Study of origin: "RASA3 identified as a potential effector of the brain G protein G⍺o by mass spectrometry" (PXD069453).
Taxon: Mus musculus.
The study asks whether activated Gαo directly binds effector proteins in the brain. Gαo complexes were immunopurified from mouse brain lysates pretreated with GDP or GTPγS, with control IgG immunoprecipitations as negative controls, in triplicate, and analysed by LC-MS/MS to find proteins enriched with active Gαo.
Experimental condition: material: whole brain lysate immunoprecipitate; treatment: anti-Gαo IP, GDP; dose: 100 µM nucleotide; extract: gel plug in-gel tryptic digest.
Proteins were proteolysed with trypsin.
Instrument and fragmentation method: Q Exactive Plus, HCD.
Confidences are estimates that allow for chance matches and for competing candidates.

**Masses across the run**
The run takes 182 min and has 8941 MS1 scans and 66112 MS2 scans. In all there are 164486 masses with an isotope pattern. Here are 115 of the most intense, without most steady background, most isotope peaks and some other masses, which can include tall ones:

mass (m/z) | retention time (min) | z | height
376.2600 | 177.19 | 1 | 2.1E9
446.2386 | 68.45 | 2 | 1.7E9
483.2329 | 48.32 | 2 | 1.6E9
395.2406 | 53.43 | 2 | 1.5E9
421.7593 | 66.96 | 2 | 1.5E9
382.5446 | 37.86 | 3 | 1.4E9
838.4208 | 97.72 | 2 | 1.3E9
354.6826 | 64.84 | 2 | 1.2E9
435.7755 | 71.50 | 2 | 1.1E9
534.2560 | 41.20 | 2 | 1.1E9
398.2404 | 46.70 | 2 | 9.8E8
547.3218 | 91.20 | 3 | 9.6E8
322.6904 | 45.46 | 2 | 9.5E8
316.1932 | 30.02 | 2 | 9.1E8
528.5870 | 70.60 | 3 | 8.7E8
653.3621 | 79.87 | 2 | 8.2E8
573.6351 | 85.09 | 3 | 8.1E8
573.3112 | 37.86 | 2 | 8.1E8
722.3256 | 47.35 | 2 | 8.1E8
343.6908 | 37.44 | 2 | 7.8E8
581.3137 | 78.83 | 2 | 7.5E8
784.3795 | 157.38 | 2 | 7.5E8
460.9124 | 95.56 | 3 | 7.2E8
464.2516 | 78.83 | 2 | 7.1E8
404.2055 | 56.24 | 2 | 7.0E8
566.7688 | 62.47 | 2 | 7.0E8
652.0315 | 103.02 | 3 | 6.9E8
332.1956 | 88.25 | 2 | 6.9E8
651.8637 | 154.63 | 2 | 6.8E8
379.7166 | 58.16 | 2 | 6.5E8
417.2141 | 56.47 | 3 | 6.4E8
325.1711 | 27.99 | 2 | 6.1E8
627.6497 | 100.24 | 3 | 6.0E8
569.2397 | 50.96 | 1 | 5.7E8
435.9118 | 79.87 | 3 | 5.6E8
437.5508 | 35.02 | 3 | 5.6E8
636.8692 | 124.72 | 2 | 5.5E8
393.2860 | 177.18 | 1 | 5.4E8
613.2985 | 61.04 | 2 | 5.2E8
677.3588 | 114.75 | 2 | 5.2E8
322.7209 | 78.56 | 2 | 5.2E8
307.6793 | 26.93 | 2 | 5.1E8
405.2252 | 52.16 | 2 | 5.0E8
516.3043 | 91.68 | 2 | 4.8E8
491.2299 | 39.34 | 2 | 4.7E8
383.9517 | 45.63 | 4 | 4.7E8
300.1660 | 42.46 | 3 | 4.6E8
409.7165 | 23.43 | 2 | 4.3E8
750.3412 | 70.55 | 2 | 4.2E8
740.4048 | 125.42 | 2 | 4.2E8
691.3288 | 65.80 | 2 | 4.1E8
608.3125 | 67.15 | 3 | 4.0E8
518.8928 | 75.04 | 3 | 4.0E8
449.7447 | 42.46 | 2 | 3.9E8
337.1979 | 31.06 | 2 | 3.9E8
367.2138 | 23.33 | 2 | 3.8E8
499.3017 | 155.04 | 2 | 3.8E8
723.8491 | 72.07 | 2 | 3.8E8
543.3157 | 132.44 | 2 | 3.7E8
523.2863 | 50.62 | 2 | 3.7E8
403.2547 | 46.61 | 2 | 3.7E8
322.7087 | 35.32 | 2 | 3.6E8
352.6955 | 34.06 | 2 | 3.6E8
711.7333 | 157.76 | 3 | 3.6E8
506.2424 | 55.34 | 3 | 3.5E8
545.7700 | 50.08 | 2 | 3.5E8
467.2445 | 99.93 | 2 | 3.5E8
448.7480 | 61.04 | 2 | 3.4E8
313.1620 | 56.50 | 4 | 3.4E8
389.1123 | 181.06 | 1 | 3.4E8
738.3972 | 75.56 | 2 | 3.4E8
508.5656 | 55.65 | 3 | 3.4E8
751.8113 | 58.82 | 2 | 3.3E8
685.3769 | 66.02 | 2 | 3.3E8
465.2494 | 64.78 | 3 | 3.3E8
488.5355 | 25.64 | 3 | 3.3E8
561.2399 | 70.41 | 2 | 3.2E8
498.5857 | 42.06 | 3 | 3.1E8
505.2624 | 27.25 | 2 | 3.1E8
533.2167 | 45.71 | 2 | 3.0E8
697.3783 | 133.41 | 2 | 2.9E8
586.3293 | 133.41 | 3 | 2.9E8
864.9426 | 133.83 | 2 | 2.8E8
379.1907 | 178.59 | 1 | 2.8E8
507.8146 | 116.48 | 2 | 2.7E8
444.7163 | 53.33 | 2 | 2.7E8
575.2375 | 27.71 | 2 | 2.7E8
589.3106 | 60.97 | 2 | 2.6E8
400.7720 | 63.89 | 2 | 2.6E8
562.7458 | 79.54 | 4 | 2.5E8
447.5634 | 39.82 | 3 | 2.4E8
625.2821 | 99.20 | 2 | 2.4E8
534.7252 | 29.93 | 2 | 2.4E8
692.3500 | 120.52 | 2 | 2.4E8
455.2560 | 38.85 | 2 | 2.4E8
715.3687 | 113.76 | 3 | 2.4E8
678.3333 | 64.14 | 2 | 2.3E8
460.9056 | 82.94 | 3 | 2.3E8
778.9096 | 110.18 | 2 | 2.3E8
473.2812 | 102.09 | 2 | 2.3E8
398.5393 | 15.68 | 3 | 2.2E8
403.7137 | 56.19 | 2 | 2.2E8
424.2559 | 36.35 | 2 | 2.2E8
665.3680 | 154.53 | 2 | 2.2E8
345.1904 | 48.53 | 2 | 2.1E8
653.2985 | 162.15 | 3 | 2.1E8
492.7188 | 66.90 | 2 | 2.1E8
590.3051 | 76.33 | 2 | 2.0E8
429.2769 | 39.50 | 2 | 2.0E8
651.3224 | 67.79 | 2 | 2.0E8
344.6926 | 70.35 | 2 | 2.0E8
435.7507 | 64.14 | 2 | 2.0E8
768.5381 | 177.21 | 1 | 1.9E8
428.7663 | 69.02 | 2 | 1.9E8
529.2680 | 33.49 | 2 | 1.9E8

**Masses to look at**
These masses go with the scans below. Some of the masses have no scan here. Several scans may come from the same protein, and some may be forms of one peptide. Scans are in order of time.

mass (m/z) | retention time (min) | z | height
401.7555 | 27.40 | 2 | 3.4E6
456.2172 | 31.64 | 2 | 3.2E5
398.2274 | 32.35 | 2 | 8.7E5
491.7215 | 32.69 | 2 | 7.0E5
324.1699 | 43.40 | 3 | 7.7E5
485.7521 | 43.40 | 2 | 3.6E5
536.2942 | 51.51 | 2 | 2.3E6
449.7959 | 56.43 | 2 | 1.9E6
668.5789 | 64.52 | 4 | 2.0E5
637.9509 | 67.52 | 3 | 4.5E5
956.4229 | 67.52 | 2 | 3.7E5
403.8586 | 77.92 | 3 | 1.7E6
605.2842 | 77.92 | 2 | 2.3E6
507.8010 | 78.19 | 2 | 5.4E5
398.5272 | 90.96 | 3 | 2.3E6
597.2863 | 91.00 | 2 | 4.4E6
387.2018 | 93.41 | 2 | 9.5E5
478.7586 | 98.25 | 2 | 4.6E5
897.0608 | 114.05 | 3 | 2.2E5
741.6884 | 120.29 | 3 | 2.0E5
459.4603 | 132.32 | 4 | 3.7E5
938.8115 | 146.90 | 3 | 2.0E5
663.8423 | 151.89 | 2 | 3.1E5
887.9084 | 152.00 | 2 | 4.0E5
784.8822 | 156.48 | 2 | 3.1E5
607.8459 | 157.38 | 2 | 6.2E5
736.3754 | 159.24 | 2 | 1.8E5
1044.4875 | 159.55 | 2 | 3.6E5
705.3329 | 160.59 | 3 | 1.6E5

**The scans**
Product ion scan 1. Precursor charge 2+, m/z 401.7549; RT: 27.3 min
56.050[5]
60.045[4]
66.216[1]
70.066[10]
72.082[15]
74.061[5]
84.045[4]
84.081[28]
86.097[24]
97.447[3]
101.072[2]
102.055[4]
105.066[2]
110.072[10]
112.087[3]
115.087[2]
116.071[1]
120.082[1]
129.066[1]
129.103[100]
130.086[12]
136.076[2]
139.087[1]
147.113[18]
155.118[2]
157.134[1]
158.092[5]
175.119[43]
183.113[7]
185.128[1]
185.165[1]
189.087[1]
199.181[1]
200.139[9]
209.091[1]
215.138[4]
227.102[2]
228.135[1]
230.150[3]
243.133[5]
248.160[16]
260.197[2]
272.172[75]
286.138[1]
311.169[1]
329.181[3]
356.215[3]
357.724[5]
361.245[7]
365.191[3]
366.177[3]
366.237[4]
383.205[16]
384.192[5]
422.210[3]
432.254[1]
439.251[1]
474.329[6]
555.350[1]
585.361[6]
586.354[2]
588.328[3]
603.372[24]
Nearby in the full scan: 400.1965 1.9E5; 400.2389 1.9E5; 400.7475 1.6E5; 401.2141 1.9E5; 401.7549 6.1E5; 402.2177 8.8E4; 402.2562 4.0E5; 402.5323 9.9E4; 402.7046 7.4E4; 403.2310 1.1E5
Fragment assignments: y1 +K (147.113), y2 +T (248.160), y3 +L (361.245), y4 +I (474.329), y5 +E (603.372), y6++ +K (366.237), b2 +AK (200.139), b3 +E (329.181), b5 +IL (555.350), y1-H2O (129.103), y1-NH3 (130.086), y2-H2O (230.150), y5-H2O (585.361), y6-NH3++ (357.724), b2-NH3 (183.113), b3-H2O (311.169), EIL internal (356.215), imm(T) (74.061), imm(E-H2O) (84.045), imm(K-NH3) (84.081), imm(L/I) (86.097), imm(E) (102.055)
Potential peptides:
1. AKEILTK 0.98
Source protein: Serine/threonine-protein phosphatase 2A catalytic subunit alpha isoform (Ppp2ca, P63330) (or a close relative)

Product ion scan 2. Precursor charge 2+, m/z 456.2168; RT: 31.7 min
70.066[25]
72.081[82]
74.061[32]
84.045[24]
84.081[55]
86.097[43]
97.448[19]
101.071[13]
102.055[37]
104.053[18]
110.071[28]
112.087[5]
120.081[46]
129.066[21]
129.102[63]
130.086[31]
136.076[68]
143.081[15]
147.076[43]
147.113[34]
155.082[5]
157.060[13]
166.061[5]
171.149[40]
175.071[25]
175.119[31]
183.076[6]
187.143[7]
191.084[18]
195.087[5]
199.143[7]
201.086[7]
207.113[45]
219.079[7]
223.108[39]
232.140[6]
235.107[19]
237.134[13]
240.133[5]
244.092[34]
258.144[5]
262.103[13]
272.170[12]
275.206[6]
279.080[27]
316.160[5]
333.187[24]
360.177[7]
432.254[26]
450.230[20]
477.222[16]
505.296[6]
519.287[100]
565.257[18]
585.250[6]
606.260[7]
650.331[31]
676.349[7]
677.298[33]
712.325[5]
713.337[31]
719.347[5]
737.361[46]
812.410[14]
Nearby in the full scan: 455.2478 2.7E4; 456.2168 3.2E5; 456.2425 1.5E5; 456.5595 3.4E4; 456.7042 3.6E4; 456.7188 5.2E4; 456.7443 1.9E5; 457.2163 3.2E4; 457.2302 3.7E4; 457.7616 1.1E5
Fragment assignments: y1 +R (175.119), y2 +G (232.140), y3 +T (333.187), y4 +V (432.254), y5 +S (519.287), y6 +M (650.331), y7 +S (737.361), b2 +SS (175.071), b3 +S (262.103), y3-NH3 (316.160), y7-H2O (719.347), y7-H2O++ (360.177), b2-H2O (157.060), b3-H2O (244.092), a2 (147.076), VTG-H2O internal (240.133), VTG internal (258.144), imm(V) (72.081), imm(T) (74.061), imm(M) (104.053), imm(R-NH3) (112.087)
Potential peptides:
1. SSSMSVTGR 0.99
Source protein: Neuron navigator 1 (Nav1, Q8CH77)

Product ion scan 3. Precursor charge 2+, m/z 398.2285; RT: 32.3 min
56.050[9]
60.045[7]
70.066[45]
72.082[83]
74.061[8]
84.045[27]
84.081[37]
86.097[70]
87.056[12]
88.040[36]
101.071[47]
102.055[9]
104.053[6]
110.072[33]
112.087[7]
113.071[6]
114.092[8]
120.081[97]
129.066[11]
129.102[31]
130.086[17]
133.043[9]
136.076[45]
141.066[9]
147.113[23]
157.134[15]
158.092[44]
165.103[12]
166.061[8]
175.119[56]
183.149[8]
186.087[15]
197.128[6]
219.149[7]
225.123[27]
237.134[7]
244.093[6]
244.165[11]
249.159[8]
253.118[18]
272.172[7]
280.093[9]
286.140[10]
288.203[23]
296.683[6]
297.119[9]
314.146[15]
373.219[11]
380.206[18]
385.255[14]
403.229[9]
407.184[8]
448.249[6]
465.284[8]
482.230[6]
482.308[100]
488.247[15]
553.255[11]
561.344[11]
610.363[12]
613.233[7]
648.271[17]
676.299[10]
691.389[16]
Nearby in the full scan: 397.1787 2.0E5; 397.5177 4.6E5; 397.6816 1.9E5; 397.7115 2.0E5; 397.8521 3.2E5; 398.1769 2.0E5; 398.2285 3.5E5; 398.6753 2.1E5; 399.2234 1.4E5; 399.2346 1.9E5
Fragment assignments: y1 +R (175.119), y2 +I (288.203), y3 +P (385.255), y4 +P (482.308), y5 +Q (610.363), b2 +NA (186.087), b3 +Q (314.146), y4-NH3 (465.284), b3-NH3 (297.119), a1 (87.056), a2 (158.092), imm(P) (70.066), imm(Q-NH3) (84.045), imm(L/I) (86.097), imm(Q) (101.071), imm(R-NH3) (112.087)
Potential peptides:
1. NAQPPIR 0.99
Source protein: Inactive phospholipase C-like protein 2 (Plcl2, Q8K394)

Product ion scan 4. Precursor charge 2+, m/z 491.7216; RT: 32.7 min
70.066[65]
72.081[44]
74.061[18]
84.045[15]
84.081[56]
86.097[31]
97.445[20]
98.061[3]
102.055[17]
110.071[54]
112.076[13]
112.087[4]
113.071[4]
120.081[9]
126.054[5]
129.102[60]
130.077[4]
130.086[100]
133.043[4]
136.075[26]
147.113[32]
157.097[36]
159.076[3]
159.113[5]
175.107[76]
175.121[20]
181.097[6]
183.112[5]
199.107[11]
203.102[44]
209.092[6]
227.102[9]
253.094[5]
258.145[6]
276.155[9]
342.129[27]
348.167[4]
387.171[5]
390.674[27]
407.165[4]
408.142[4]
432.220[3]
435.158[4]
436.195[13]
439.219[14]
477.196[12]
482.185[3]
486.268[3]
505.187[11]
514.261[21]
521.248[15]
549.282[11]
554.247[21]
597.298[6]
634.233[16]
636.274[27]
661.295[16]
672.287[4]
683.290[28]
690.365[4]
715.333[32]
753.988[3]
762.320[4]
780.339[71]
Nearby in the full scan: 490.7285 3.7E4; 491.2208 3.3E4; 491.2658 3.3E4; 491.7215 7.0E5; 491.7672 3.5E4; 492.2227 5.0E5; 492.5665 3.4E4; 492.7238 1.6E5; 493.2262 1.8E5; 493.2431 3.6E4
Fragment assignments: y1 +K (147.113), y2 +E (276.155), y3 +Y (439.219), y4 +D (554.247), y5 +E (683.290), y6 +P (780.339), y6++ (390.674), b2 +TT (203.102), y1-H2O (129.102), y1-NH3 (130.086), y2-H2O (258.145), a1 (74.061), a2 (175.107), TP-H2O internal (181.097), TP internal (199.107), PE-H2O internal (209.092), PE internal (227.102), PED internal (342.129), EDY internal (408.142), PEDYE internal (634.233), imm(P) (70.066), imm(E-H2O) (84.045), imm(K-NH3) (84.081), imm(E) (102.055), imm(Y) (136.075)
Potential peptides:
1. TTPEDYEK 0.99
Source protein: NmrA-like family domain-containing protein 1 (Nmral1, Q8K2T1)

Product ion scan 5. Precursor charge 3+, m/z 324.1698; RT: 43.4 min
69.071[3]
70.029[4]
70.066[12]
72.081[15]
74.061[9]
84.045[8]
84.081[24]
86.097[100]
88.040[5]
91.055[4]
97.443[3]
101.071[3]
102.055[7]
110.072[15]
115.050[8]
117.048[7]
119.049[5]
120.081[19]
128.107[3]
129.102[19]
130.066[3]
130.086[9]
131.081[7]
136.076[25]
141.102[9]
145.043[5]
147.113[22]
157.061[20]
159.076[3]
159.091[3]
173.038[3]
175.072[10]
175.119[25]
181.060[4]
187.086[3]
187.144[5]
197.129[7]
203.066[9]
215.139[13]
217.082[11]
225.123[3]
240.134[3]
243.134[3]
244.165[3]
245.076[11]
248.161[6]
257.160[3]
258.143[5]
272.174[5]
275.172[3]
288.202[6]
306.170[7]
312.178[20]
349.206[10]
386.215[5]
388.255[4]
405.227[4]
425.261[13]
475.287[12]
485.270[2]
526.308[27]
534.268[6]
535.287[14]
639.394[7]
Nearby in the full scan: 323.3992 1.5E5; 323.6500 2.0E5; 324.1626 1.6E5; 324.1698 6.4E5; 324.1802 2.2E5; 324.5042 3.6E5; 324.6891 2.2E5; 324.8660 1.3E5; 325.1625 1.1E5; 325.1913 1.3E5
Fragment assignments: y1 +R (175.119), y2 +H (312.178), y3 +I (425.261), y4 +T (526.308), y5 +L (639.394), b2 +SD (203.066), a2 (175.072), imm(T) (74.061), imm(E-H2O) (84.045), imm(L/I) (86.097), imm(D) (88.040), imm(E) (102.055), imm(H) (110.072)
Potential peptides:
1. SDELTIHR 0.99
Source protein: Jouberin (Ahi1, Q8K3E5)

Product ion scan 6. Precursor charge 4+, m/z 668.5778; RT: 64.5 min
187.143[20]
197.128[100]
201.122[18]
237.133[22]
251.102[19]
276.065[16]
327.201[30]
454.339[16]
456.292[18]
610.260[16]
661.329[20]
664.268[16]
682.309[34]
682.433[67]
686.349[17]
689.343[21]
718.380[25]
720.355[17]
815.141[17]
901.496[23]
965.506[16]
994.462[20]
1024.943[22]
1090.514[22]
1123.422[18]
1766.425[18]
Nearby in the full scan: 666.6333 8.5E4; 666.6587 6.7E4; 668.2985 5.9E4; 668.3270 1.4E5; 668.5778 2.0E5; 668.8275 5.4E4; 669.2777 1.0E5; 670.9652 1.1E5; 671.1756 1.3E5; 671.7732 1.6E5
Fragment assignments: y6 (718.380), y19++ (1024.943), b2 +VP (197.128), b13++ (661.329), PTK internal (327.201)
Potential peptides:
1. VPVPTKPESSPSDVC[Carbamidomethyl]DSAVEGEQKK with an M+1 precursor 0.60
2. anything else 0.40
Source protein: Jouberin (Ahi1, Q8K3E5), if the peptide is right

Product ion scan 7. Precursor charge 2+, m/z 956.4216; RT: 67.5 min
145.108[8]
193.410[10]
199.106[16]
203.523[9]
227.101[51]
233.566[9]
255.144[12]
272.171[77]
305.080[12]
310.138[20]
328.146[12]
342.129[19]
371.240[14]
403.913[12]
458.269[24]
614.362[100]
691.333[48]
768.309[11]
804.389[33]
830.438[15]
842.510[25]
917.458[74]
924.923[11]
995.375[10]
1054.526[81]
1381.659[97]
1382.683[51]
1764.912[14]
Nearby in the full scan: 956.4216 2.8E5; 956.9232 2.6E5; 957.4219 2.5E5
Fragment assignments: y2 +PR (272.171), y3 +V (371.240), y4 +S (458.269), y6 +GV (614.362), y8 +TD (830.438), y9 +S (917.458), y10 +H (1054.526), y13 +PTE (1381.659), y13++ (691.333), y15++ +PE (804.389), b2 +[Acetyl]-M[Oxidation]D (305.080), b8 (995.375), y2-NH3 (255.144), PT internal (199.106), PE internal (227.101), DPE internal (342.129)
Potential peptides:
1. [Acetyl]-M[Oxidation]DPEPTEHSTDGVSVPR 0.99
Source protein: Isoform 2 of Amino acid transporter heavy chain SLC3A2 (Slc3a2, P10852-2)

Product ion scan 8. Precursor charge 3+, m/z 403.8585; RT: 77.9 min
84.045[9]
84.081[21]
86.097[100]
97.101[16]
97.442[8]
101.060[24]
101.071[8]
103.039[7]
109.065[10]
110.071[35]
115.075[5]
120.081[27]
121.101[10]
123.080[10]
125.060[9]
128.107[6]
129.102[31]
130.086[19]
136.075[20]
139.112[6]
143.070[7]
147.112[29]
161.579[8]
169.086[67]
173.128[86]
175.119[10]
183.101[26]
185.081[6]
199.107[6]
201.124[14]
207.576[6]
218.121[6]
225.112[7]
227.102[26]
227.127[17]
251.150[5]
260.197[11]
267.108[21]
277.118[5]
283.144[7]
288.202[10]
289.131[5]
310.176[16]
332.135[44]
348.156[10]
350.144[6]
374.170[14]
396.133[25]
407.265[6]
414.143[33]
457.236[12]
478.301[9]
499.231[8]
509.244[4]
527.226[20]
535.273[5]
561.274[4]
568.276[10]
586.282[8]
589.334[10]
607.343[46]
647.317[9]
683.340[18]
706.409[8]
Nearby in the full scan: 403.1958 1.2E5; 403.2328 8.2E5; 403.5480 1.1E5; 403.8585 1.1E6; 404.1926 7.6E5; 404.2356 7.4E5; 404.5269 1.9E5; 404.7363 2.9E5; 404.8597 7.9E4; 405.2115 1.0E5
Fragment assignments: y1 +K (147.112), y2 +Y (310.176), y4 +EF (586.282), y5 +P (683.340), b2 +HE (267.108), b3 +M[Oxidation] (414.143), b3++ (207.576), b4 +L (527.226), y1-H2O (129.102), y1-NH3 (130.086), y4-H2O (568.276), b3-CH4SO (350.144), b3-H2O (396.133), a4 (499.231), PEF internal (374.170), imm(E-H2O) (84.045), imm(K-NH3) (84.081), imm(L/I) (86.097), imm(H) (110.071), imm(F) (120.081), imm(Y) (136.075)
Potential peptides:
1. HEM[Oxidation]LPEFYK 0.99
Source protein: Cullin-associated NEDD8-dissociated protein 1 (Cand1, Q6ZQ38)

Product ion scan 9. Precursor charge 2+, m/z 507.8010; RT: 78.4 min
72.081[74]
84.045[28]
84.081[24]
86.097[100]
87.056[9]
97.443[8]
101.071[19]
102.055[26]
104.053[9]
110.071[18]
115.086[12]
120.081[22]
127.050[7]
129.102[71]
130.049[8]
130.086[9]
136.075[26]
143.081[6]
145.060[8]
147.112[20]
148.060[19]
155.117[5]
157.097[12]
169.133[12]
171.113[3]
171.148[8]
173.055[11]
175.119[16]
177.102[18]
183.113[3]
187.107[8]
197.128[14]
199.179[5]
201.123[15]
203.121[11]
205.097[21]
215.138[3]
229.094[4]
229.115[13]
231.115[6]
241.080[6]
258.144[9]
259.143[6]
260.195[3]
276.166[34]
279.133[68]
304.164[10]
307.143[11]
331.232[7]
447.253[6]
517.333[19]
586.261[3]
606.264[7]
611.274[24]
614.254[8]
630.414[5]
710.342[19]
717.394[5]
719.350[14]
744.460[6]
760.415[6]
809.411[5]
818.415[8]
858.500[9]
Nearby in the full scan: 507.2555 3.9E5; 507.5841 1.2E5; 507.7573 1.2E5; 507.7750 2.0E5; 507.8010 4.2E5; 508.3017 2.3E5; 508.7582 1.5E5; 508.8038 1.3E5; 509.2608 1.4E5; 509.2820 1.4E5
Fragment assignments: y1 +K (147.112), y2 +L (260.195), y3 +A (331.232), y5 +SV (517.333), y6 +I (630.414), y7 +N (744.460), y8 +N (858.500), b2 +GV (157.097), y1-NH3 (130.086), a2 (129.102), SVA internal (258.144), imm(V) (72.081), imm(K-NH3) (84.081), imm(L/I) (86.097), imm(N) (87.056)
Potential peptides:
1. GVNNISVALK 0.99
Source protein: Neuron navigator 1 (Nav1, Q8CH77)

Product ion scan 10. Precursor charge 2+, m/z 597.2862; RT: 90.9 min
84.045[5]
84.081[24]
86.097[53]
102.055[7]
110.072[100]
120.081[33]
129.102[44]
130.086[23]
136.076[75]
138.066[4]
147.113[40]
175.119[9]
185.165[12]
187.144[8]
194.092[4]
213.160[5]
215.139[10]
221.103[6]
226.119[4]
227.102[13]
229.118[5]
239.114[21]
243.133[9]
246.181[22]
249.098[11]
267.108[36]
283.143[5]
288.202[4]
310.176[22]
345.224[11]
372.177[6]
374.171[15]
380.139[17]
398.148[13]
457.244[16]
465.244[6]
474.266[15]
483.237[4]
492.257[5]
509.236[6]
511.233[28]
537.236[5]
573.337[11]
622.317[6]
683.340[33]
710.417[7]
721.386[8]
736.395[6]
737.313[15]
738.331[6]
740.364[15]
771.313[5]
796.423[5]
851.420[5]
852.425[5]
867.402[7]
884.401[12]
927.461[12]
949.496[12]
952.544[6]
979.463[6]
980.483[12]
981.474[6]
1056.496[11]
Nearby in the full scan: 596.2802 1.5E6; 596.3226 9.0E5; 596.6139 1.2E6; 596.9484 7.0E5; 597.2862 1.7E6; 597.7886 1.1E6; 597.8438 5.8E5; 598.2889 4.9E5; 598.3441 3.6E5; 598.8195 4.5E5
Relative to scan 8, the neutral mass is about 16.00 Da lighter. Recurring here: scan 8's b2, y1, y2 and y5. Moved by the same mass: scan 8's b3 to 398.148, b4 to 511.233.
Fragment assignments: y1 +K (147.113), y2 +Y (310.176), y3 +F (457.244), y5 +PE (683.340), y6 +L (796.423), y7 +M (927.461), b2 +HE (267.108), b3 +M (398.148), b4 +L (511.233), b7 +PEF (884.401), y1-H2O (129.102), y1-NH3 (130.086), b2-H2O (249.098), b3-H2O (380.139), a2 (239.114), a4 (483.237), PE internal (227.102), EML internal (374.171), PEFY internal (537.236), imm(E-H2O) (84.045), imm(K-NH3) (84.081), imm(L/I) (86.097), imm(E) (102.055), imm(H) (110.072), imm(F) (120.081), imm(Y) (136.076)
Potential peptides:
1. HEMLPEFYK 0.99
Source protein: Cullin-associated NEDD8-dissociated protein 1 (Cand1, Q6ZQ38)

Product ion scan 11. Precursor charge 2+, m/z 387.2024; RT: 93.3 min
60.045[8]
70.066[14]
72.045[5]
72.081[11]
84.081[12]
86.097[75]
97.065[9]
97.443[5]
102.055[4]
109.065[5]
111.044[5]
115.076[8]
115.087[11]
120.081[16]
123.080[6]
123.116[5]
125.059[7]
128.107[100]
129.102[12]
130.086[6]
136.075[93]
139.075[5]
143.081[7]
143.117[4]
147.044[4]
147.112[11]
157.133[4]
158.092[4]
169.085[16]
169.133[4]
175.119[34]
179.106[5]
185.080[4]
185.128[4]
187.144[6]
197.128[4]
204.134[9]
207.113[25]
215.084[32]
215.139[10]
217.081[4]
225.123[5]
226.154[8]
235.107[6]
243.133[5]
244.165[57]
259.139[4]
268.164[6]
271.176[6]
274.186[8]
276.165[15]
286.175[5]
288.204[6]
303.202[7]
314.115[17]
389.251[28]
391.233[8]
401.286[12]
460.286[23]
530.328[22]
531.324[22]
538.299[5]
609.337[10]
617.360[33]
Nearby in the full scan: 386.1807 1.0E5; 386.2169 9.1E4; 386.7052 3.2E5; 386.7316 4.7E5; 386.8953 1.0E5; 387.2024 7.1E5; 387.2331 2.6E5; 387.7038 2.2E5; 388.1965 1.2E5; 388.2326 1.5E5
Fragment assignments: y1 +R (175.119), y2 +T (276.165), y3 +L (389.251), y4 +A (460.286), y5 +A (531.324), b3 +C[Pyro-carbamidomethyl]VA (314.115), y1-NH3 (158.092), y2-NH3 (259.139), a2 (215.084), ALT-H2O internal (268.164), ALT internal (286.175), imm(V) (72.081), imm(L/I) (86.097)
Potential peptides:
1. C[Pyro-carbamidomethyl]VAALTR 0.75
2. anything else 0.25
Source protein: Cullin-associated NEDD8-dissociated protein 1 (Cand1, Q6ZQ38), if the peptide is right

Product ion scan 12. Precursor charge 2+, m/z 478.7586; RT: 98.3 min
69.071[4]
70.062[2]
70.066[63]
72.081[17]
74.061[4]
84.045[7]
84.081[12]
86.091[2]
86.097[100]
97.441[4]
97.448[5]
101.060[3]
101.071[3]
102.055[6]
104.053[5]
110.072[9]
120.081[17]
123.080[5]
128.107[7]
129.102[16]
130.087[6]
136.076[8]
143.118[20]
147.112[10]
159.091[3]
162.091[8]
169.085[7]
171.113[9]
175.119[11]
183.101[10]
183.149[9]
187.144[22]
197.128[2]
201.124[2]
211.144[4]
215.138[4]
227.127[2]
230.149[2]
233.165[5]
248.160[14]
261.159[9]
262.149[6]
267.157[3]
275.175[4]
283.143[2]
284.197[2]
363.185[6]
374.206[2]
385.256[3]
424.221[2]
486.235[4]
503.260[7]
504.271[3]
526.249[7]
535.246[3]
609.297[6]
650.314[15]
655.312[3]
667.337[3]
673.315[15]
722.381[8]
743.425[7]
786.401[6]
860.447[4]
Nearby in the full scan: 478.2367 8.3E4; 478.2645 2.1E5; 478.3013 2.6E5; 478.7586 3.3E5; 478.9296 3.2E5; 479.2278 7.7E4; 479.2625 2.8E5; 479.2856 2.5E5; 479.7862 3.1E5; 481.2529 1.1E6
Fragment assignments: y1 +K (147.112), y2 +T (248.160), y3 +D (363.185), y4 +Y (526.249), y5 +F (673.315), y6 +I (786.401), b2 +GL (171.113), b3 +I (284.197), y1-H2O (129.102), y1-NH3 (130.087), y2-H2O (230.149), y5-H2O (655.312), a2 (143.118), IFY internal (424.221), imm(T) (74.061), imm(K-NH3) (84.081), imm(L/I) (86.097), imm(F) (120.081), imm(Y) (136.076)
Potential peptides:
1. GLIFYDTK 0.99
Source protein: HECT domain E3 ubiquitin protein ligase 4 (Hectd4, E9Q2E4)

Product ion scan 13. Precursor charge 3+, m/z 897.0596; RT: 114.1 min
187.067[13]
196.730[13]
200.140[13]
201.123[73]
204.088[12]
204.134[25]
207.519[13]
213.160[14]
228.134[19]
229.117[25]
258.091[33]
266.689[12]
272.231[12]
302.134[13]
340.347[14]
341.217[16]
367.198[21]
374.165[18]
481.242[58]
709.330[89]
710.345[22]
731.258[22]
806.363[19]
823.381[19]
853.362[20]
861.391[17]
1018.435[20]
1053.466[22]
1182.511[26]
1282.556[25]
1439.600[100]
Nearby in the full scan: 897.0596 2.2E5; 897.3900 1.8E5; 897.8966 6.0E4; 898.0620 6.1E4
Fragment assignments: y2 +GK (204.134), y3 +Y (367.198), y5 +GG (481.242), y7 +PM (709.330), y8 +N (823.381), y10 +TE (1053.466), y11 +E (1182.511), y13 +PC[Carbamidomethyl] (1439.600), b2 +EV (229.117), b7 (806.363), b3-H2O (374.165), b9-H2O (1018.435), a2 (201.123), PC[Carbamidomethyl] internal (258.091)
Potential peptides:
1. EVYEGEVTELTPC[Carbamidomethyl]ETENPMGGYGK 0.90
Source protein: RuvB-like 1 (Ruvbl1, P60122)

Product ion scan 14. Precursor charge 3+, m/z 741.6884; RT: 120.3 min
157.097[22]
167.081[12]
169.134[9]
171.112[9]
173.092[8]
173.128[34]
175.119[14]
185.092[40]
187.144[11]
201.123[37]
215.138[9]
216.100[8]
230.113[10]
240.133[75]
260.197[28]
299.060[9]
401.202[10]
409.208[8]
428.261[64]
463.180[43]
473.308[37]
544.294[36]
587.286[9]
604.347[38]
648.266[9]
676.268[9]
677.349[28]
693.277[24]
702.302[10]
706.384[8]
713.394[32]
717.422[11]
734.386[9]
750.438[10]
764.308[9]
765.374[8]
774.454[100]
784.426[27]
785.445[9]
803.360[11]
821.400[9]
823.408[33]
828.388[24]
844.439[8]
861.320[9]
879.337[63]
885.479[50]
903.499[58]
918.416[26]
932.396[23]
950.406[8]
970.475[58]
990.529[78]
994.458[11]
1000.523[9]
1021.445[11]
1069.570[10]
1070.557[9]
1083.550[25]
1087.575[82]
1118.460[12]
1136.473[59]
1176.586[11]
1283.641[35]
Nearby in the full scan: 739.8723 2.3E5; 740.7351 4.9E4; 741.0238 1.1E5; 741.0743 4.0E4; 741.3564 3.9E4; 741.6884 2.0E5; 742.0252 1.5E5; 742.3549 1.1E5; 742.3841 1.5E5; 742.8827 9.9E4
Fragment assignments: y2 +LK (260.197), y4 +NV (473.308), y5 +M (604.347), y7 +GL (774.454), y8 +E (903.499), y9 +S (990.529), y10 +P (1087.575), y10++ (544.294), b8 (950.406), b9 +A (1021.445), b10 +D (1136.473), y8-H2O (885.479), y10-H2O (1069.570), y10-NH3 (1070.557), b2-H2O (240.133), b5-H2O (587.286), b6-H2O (702.302), b7-H2O (803.360), b8-H2O (932.396), b10-H2O (1118.460), PS-CO internal (157.097), PS-H2O internal (167.081), GL internal (171.112), PS internal (185.092), PSYD internal (463.180)
Potential peptides:
1. EKPSYDTEADPSEGLMNVLK 0.99
Source protein: Calcyclin-binding protein (Cacybp, Q9CXW3)

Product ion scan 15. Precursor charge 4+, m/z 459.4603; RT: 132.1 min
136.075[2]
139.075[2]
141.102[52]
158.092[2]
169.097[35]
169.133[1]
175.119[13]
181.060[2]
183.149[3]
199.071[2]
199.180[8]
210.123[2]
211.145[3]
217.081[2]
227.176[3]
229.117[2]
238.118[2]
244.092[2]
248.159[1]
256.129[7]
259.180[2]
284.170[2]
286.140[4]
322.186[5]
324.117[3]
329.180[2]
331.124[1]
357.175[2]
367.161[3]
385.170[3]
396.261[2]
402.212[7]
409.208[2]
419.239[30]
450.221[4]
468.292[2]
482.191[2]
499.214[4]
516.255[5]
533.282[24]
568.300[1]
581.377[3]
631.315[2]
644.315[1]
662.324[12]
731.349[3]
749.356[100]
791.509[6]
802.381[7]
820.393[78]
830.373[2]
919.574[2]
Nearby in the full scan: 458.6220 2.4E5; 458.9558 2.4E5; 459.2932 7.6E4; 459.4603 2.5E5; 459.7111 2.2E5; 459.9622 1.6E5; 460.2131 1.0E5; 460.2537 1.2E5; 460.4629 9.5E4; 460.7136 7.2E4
Fragment assignments: no assignments
Potential peptides: unassigned

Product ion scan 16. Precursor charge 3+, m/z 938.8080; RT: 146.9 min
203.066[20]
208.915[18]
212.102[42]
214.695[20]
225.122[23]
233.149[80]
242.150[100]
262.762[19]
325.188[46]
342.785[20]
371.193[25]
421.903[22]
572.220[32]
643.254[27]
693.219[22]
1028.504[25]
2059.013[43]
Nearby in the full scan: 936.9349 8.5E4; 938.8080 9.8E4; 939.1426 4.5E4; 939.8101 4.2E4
Fragment assignments: y2 +TL (233.149), b2 +LQ (242.150), b3 +E (371.193), b18 (2059.013), b2-NH3 (225.122), PN internal (212.102), PNL internal (325.188)
Potential peptides:
1. LQEAANYIESPDRETILDPNLQATL 0.60
2. anything else 0.40
Source protein: Neuron navigator 1 (Nav1, Q8CH77), if the peptide is right

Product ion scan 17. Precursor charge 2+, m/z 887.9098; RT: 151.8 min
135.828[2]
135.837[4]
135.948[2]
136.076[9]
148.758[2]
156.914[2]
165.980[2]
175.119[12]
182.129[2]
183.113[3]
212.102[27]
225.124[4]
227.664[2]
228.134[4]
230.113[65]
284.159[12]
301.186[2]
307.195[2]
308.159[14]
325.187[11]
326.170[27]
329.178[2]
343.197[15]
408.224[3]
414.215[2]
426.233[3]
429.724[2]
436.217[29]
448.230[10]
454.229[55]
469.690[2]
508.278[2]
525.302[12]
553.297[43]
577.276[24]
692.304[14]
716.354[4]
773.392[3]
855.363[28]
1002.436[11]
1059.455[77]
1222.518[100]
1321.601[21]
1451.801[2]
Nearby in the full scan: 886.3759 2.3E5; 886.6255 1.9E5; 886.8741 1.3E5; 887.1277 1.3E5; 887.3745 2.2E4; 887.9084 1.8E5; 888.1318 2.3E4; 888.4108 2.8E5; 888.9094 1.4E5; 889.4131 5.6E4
Fragment assignments: y1 +R (175.119), y3 +C[Carbamidomethyl]L (448.230), y4 +E (577.276), y5 +D (692.304), y6 +Y (855.363), y7 +F (1002.436), y8 +G (1059.455), y9 +Y (1222.518), y10 +V (1321.601), b2 +[Gln->pyro-Glu]-QI (225.124), b3 +T (326.170), b4 +Q (454.229), b5 +V (553.297), b6 +Y (716.354), b7 +G (773.392), b3-H2O (308.159), b4-H2O (436.217), a4 (426.233), a5 (525.302), TQ-H2O internal (212.102), QV internal (228.134), TQ internal (230.113), ITQ-H2O internal (325.187), ITQ internal (343.197), imm(Y) (136.076)
Potential peptides:
1. [Gln->pyro-Glu]-QITQVYGFYDEC[Carbamidomethyl]LR 0.99
Source protein: Serine/threonine-protein phosphatase 2A catalytic subunit alpha isoform (Ppp2ca, P63330) (or a close relative)

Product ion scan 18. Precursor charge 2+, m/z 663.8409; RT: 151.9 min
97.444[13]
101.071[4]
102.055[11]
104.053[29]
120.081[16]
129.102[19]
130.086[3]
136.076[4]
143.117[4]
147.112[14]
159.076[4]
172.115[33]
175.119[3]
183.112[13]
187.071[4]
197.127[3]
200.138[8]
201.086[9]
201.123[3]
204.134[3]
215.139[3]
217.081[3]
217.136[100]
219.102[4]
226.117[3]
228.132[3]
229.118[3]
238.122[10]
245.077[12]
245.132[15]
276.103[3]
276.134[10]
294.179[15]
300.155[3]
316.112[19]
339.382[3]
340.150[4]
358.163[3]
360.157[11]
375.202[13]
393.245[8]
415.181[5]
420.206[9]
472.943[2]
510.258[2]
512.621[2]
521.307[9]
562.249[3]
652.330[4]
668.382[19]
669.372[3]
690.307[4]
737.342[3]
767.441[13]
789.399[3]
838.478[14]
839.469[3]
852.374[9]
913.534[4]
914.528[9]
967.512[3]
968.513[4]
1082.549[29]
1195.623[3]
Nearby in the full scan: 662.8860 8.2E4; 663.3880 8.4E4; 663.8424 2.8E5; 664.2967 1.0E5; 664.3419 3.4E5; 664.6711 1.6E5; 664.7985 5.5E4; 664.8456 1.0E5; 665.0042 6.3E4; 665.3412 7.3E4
Fragment assignments: y1 +K (147.112), y2 +F (294.179), y3 +V (393.245), y4 +Q (521.307), y5 +F (668.382), y6 +V (767.441), y7 +A (838.478), y8 +E (967.512), y9 +D (1082.549), y10 +L (1195.623), b2 +ML (245.132), b3 +D (360.157), y1-H2O (129.102), y1-NH3 (130.086), a2 (217.136), QV-CO internal (200.138), EA internal (201.086), LD-CO internal (201.123), DE-CO internal (217.081), QV internal (228.132), LD internal (229.118), DE internal (245.077), FQ internal (276.134), EAV internal (300.155), DEA internal (316.112), VFQ internal (375.202), DEAV internal (415.181), imm(Q) (101.071), imm(E) (102.055), imm(M) (104.053), imm(F) (120.081), y8 isotope (968.513)
Potential peptides:
1. MLDEAVFQVFK 0.99
Source protein: Neuron navigator 1 (Nav1, Q8CH77)

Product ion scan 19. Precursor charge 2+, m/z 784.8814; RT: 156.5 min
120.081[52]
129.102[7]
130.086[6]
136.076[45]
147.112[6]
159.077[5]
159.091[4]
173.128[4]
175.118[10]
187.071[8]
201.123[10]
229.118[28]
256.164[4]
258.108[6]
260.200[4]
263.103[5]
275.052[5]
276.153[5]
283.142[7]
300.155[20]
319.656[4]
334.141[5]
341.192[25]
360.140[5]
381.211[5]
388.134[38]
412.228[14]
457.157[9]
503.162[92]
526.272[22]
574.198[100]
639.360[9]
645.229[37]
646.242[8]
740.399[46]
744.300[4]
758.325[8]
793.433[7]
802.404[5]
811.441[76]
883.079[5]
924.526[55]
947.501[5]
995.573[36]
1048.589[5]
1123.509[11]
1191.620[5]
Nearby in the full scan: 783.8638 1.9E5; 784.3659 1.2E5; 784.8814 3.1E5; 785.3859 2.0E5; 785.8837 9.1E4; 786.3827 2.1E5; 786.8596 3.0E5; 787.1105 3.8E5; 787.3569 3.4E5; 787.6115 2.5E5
Fragment assignments: y1 +K (147.112), y3 +HG (341.192), y4 +A (412.228), y5 +N (526.272), y6 +L (639.360), y7 +T (740.399), y8 +A (811.441), y9 +L (924.526), y10 +A (995.573), b2 +C[Pyro-carbamidomethyl]M (275.052), b3 +L (388.134), b4 +D (503.162), b5 +A (574.198), b6 +A (645.229), b7 +L (758.325), y1-H2O (129.102), y1-NH3 (130.086), y8-H2O (793.433), y11-H2O (1048.589), a3 (360.140), DA-CO internal (159.077), DA internal (187.071), LD-CO internal (201.123), LD internal (229.118), AAL internal (256.164), DAA internal (258.108), LDA internal (300.155)
Potential peptides:
1. C[Pyro-carbamidomethyl]MLDAALATLNAHGK 0.75
2. anything else 0.25
Source protein: Stalled ribosome sensor GCN1 (Gcn1, E9PVA8), if the peptide is right

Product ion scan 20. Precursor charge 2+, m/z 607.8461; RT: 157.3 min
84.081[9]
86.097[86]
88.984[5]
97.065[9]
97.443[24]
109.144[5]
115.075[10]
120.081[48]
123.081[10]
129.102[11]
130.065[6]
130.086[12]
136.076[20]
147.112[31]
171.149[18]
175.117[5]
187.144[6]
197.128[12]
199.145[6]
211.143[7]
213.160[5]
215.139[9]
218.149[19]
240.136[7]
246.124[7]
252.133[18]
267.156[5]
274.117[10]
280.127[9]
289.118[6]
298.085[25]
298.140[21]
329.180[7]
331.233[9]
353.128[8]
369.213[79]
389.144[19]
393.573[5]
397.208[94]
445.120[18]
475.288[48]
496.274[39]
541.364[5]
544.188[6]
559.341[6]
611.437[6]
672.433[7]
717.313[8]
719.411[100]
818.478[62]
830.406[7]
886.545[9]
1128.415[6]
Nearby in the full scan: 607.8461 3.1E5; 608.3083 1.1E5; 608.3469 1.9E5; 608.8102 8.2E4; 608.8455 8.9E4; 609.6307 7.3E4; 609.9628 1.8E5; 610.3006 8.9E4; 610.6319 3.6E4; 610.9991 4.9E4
Fragment assignments: y1 +K (147.112), y2 +A (218.149), y3 +L (331.233), y5 +GS (475.288), y7 +LM (719.411), y8 +V (818.478), b3 +[Gln->pyro-Glu]-QSV (298.140), b4 +V (397.208), b5 +V (496.274), y1-H2O (129.102), y1-NH3 (130.086), b3-H2O (280.127), a4 (369.213), VV-CO internal (171.149), VV internal (199.145), VL internal (213.160), GSLA internal (329.180), imm(K-NH3) (84.081), imm(L/I) (86.097)
Potential peptides:
1. [Gln->pyro-Glu]-QSVVVLMGSLAK 0.99
Source protein: Stalled ribosome sensor GCN1 (Gcn1, E9PVA8)

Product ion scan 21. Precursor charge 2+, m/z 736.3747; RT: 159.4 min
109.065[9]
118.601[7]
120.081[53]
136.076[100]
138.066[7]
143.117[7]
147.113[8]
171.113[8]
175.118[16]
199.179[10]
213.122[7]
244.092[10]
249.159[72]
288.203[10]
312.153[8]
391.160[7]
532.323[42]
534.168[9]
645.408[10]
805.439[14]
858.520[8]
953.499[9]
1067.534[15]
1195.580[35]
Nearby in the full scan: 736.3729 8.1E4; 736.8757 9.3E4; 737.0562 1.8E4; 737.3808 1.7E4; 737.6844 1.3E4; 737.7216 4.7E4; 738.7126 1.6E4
Fragment assignments: y1 +R (175.118), y2 +L (288.203), y4 +PF (532.323), y5 +L (645.408), y6 +C[Carbamidomethyl] (805.439), y8 +DF (1067.534), a2 (249.159), QD internal (244.092), QDF internal (391.160), imm(F) (120.081), imm(Y) (136.076)
Potential peptides:
1. YIQDFC[Carbamidomethyl]LPFLR 0.99
Source protein: E3 ubiquitin-protein ligase UBR3 (Ubr3, Q5U430)

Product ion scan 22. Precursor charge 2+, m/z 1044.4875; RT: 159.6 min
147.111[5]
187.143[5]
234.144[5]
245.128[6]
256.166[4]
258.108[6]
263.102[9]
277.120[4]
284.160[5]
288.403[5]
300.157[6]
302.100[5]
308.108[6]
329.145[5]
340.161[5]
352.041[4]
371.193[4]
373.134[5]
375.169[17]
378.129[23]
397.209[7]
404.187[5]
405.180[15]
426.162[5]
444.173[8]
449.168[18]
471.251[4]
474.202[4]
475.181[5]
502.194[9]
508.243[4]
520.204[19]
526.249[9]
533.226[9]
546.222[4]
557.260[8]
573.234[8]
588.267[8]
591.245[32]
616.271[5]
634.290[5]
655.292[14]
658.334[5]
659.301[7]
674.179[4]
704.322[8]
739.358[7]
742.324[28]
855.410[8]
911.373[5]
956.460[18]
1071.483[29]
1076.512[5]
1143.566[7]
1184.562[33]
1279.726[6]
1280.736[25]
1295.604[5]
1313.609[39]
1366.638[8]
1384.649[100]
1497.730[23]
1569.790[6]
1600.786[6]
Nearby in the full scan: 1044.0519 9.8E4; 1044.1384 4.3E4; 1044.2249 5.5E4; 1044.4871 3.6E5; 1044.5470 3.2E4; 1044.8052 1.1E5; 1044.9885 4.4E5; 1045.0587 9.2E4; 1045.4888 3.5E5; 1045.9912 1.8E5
Fragment assignments: y1 +K (147.111), y3 +SY (397.209), y4 +E (526.249), y5 +E (655.292), y6 +S (742.324), y7 +L (855.410), y8 +T (956.460), y9 +D (1071.483), y10 +L (1184.562), y11 +E (1313.609), y12 +A (1384.649), y13 +I (1497.730), b4 (405.180), b5 +D (520.204), b6 +A (591.245), b7 +I (704.322), y4-H2O (508.243), y11-H2O (1295.604), y12-H2O (1366.638), b5-H2O (502.194), b6-H2O (573.234), AIA internal (256.166), FD internal (263.102), DAI internal (300.157), DDA internal (302.100), DAIA internal (371.193), FDD internal (378.129), AFDD internal (449.168)
Potential peptides:
1. AAFDDAIAELDTLSEESYK 0.99
Source protein: 14-3-3 protein epsilon (Ywhae, P62259)

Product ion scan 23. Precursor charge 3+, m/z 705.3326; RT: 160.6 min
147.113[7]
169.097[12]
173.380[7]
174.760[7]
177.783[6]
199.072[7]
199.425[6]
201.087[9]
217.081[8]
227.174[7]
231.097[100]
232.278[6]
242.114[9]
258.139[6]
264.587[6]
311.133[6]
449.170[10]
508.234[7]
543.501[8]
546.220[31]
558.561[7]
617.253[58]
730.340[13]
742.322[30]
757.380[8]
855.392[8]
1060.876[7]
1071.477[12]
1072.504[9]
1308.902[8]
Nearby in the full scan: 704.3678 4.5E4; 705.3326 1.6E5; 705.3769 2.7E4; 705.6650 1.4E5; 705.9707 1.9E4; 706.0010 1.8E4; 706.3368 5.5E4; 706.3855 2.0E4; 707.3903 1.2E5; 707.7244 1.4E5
Fragment assignments: y1 +K (147.113), y6 (742.322), y9 +DTL (1071.477), b2 +[Delta:H(2)C(2)]-AA (169.097), b5 +FDD (546.220), b6 +A (617.253), b7 +I (730.340), y4-H2O (508.234), DT-H2O internal (199.072), AE internal (201.087), DT internal (217.081), AFDD internal (449.170)
Potential peptides:
1. [Delta:H(2)C(2)]-AAFDDAIAELDTLSEESYK 0.40
2. anything else 0.60
Source protein: 14-3-3 protein epsilon (Ywhae, P62259), if the peptide is right

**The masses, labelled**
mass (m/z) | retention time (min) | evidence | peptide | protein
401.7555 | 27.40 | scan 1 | AKEILTK | Ppp2ca (or a close relative)
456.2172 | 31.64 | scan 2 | SSSMSVTGR | Nav1
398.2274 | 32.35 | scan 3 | NAQPPIR | Plcl2
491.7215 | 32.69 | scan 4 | TTPEDYEK | Nmral1
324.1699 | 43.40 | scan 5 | SDELTIHR | Ahi1
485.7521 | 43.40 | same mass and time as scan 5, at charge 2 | SDELTIHR | Ahi1
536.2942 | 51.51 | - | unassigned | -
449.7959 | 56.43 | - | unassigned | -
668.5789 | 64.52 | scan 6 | VPVPTKPESSPSDVC[Carbamidomethyl]DSAVEGEQKK with an M+1 precursor (uncertain) | Ahi1, if the peptide is right
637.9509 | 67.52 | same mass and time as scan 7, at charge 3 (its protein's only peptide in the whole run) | [Acetyl]-M[Oxidation]DPEPTEHSTDGVSVPR | Slc3a2 (rests on one peptide)
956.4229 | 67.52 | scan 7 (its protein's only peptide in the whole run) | [Acetyl]-M[Oxidation]DPEPTEHSTDGVSVPR | Slc3a2 (rests on one peptide)
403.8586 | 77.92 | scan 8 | HEM[Oxidation]LPEFYK | Cand1
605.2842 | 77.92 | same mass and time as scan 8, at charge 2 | HEM[Oxidation]LPEFYK | Cand1
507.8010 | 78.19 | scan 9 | GVNNISVALK | Nav1
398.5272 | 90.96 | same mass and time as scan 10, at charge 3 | HEMLPEFYK | Cand1
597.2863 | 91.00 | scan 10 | HEMLPEFYK | Cand1
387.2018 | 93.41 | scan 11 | C[Pyro-carbamidomethyl]VAALTR (uncertain) | Cand1, if the peptide is right
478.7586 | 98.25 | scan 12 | GLIFYDTK | Hectd4
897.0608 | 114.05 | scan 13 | EVYEGEVTELTPC[Carbamidomethyl]ETENPMGGYGK | Ruvbl1
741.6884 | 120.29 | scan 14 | EKPSYDTEADPSEGLMNVLK | Cacybp
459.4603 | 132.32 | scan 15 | unassigned | -
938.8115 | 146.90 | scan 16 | LQEAANYIESPDRETILDPNLQATL (uncertain) | Nav1, if the peptide is right
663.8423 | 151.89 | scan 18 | MLDEAVFQVFK | Nav1
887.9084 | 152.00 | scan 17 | [Gln->pyro-Glu]-QITQVYGFYDEC[Carbamidomethyl]LR | Ppp2ca (or a close relative)
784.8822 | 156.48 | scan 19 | C[Pyro-carbamidomethyl]MLDAALATLNAHGK (uncertain) | Gcn1, if the peptide is right
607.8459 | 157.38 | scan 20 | [Gln->pyro-Glu]-QSVVVLMGSLAK | Gcn1
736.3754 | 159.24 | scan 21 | YIQDFC[Carbamidomethyl]LPFLR | Ubr3
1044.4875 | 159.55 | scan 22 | AAFDDAIAELDTLSEESYK | Ywhae
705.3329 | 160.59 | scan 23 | [Delta:H(2)C(2)]-AAFDDAIAELDTLSEESYK (only a guess) | Ywhae, if the peptide is right

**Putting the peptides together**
- Scans 1 and 17: 2 peptides of Serine/threonine-protein phosphatase 2A catalytic subunit alpha isoform (Ppp2ca, P63330). These scans cover residues 35-41 and 122-135 of its 309 residues. Each could also come from a close relative.
- Scans 2, 9 and 18: 3 peptides of Neuron navigator 1 (Nav1, Q8CH77). These scans cover residues 682-690, 1455-1465 and 1509-1518 of its 1875 residues. Scan 16 may belong here too.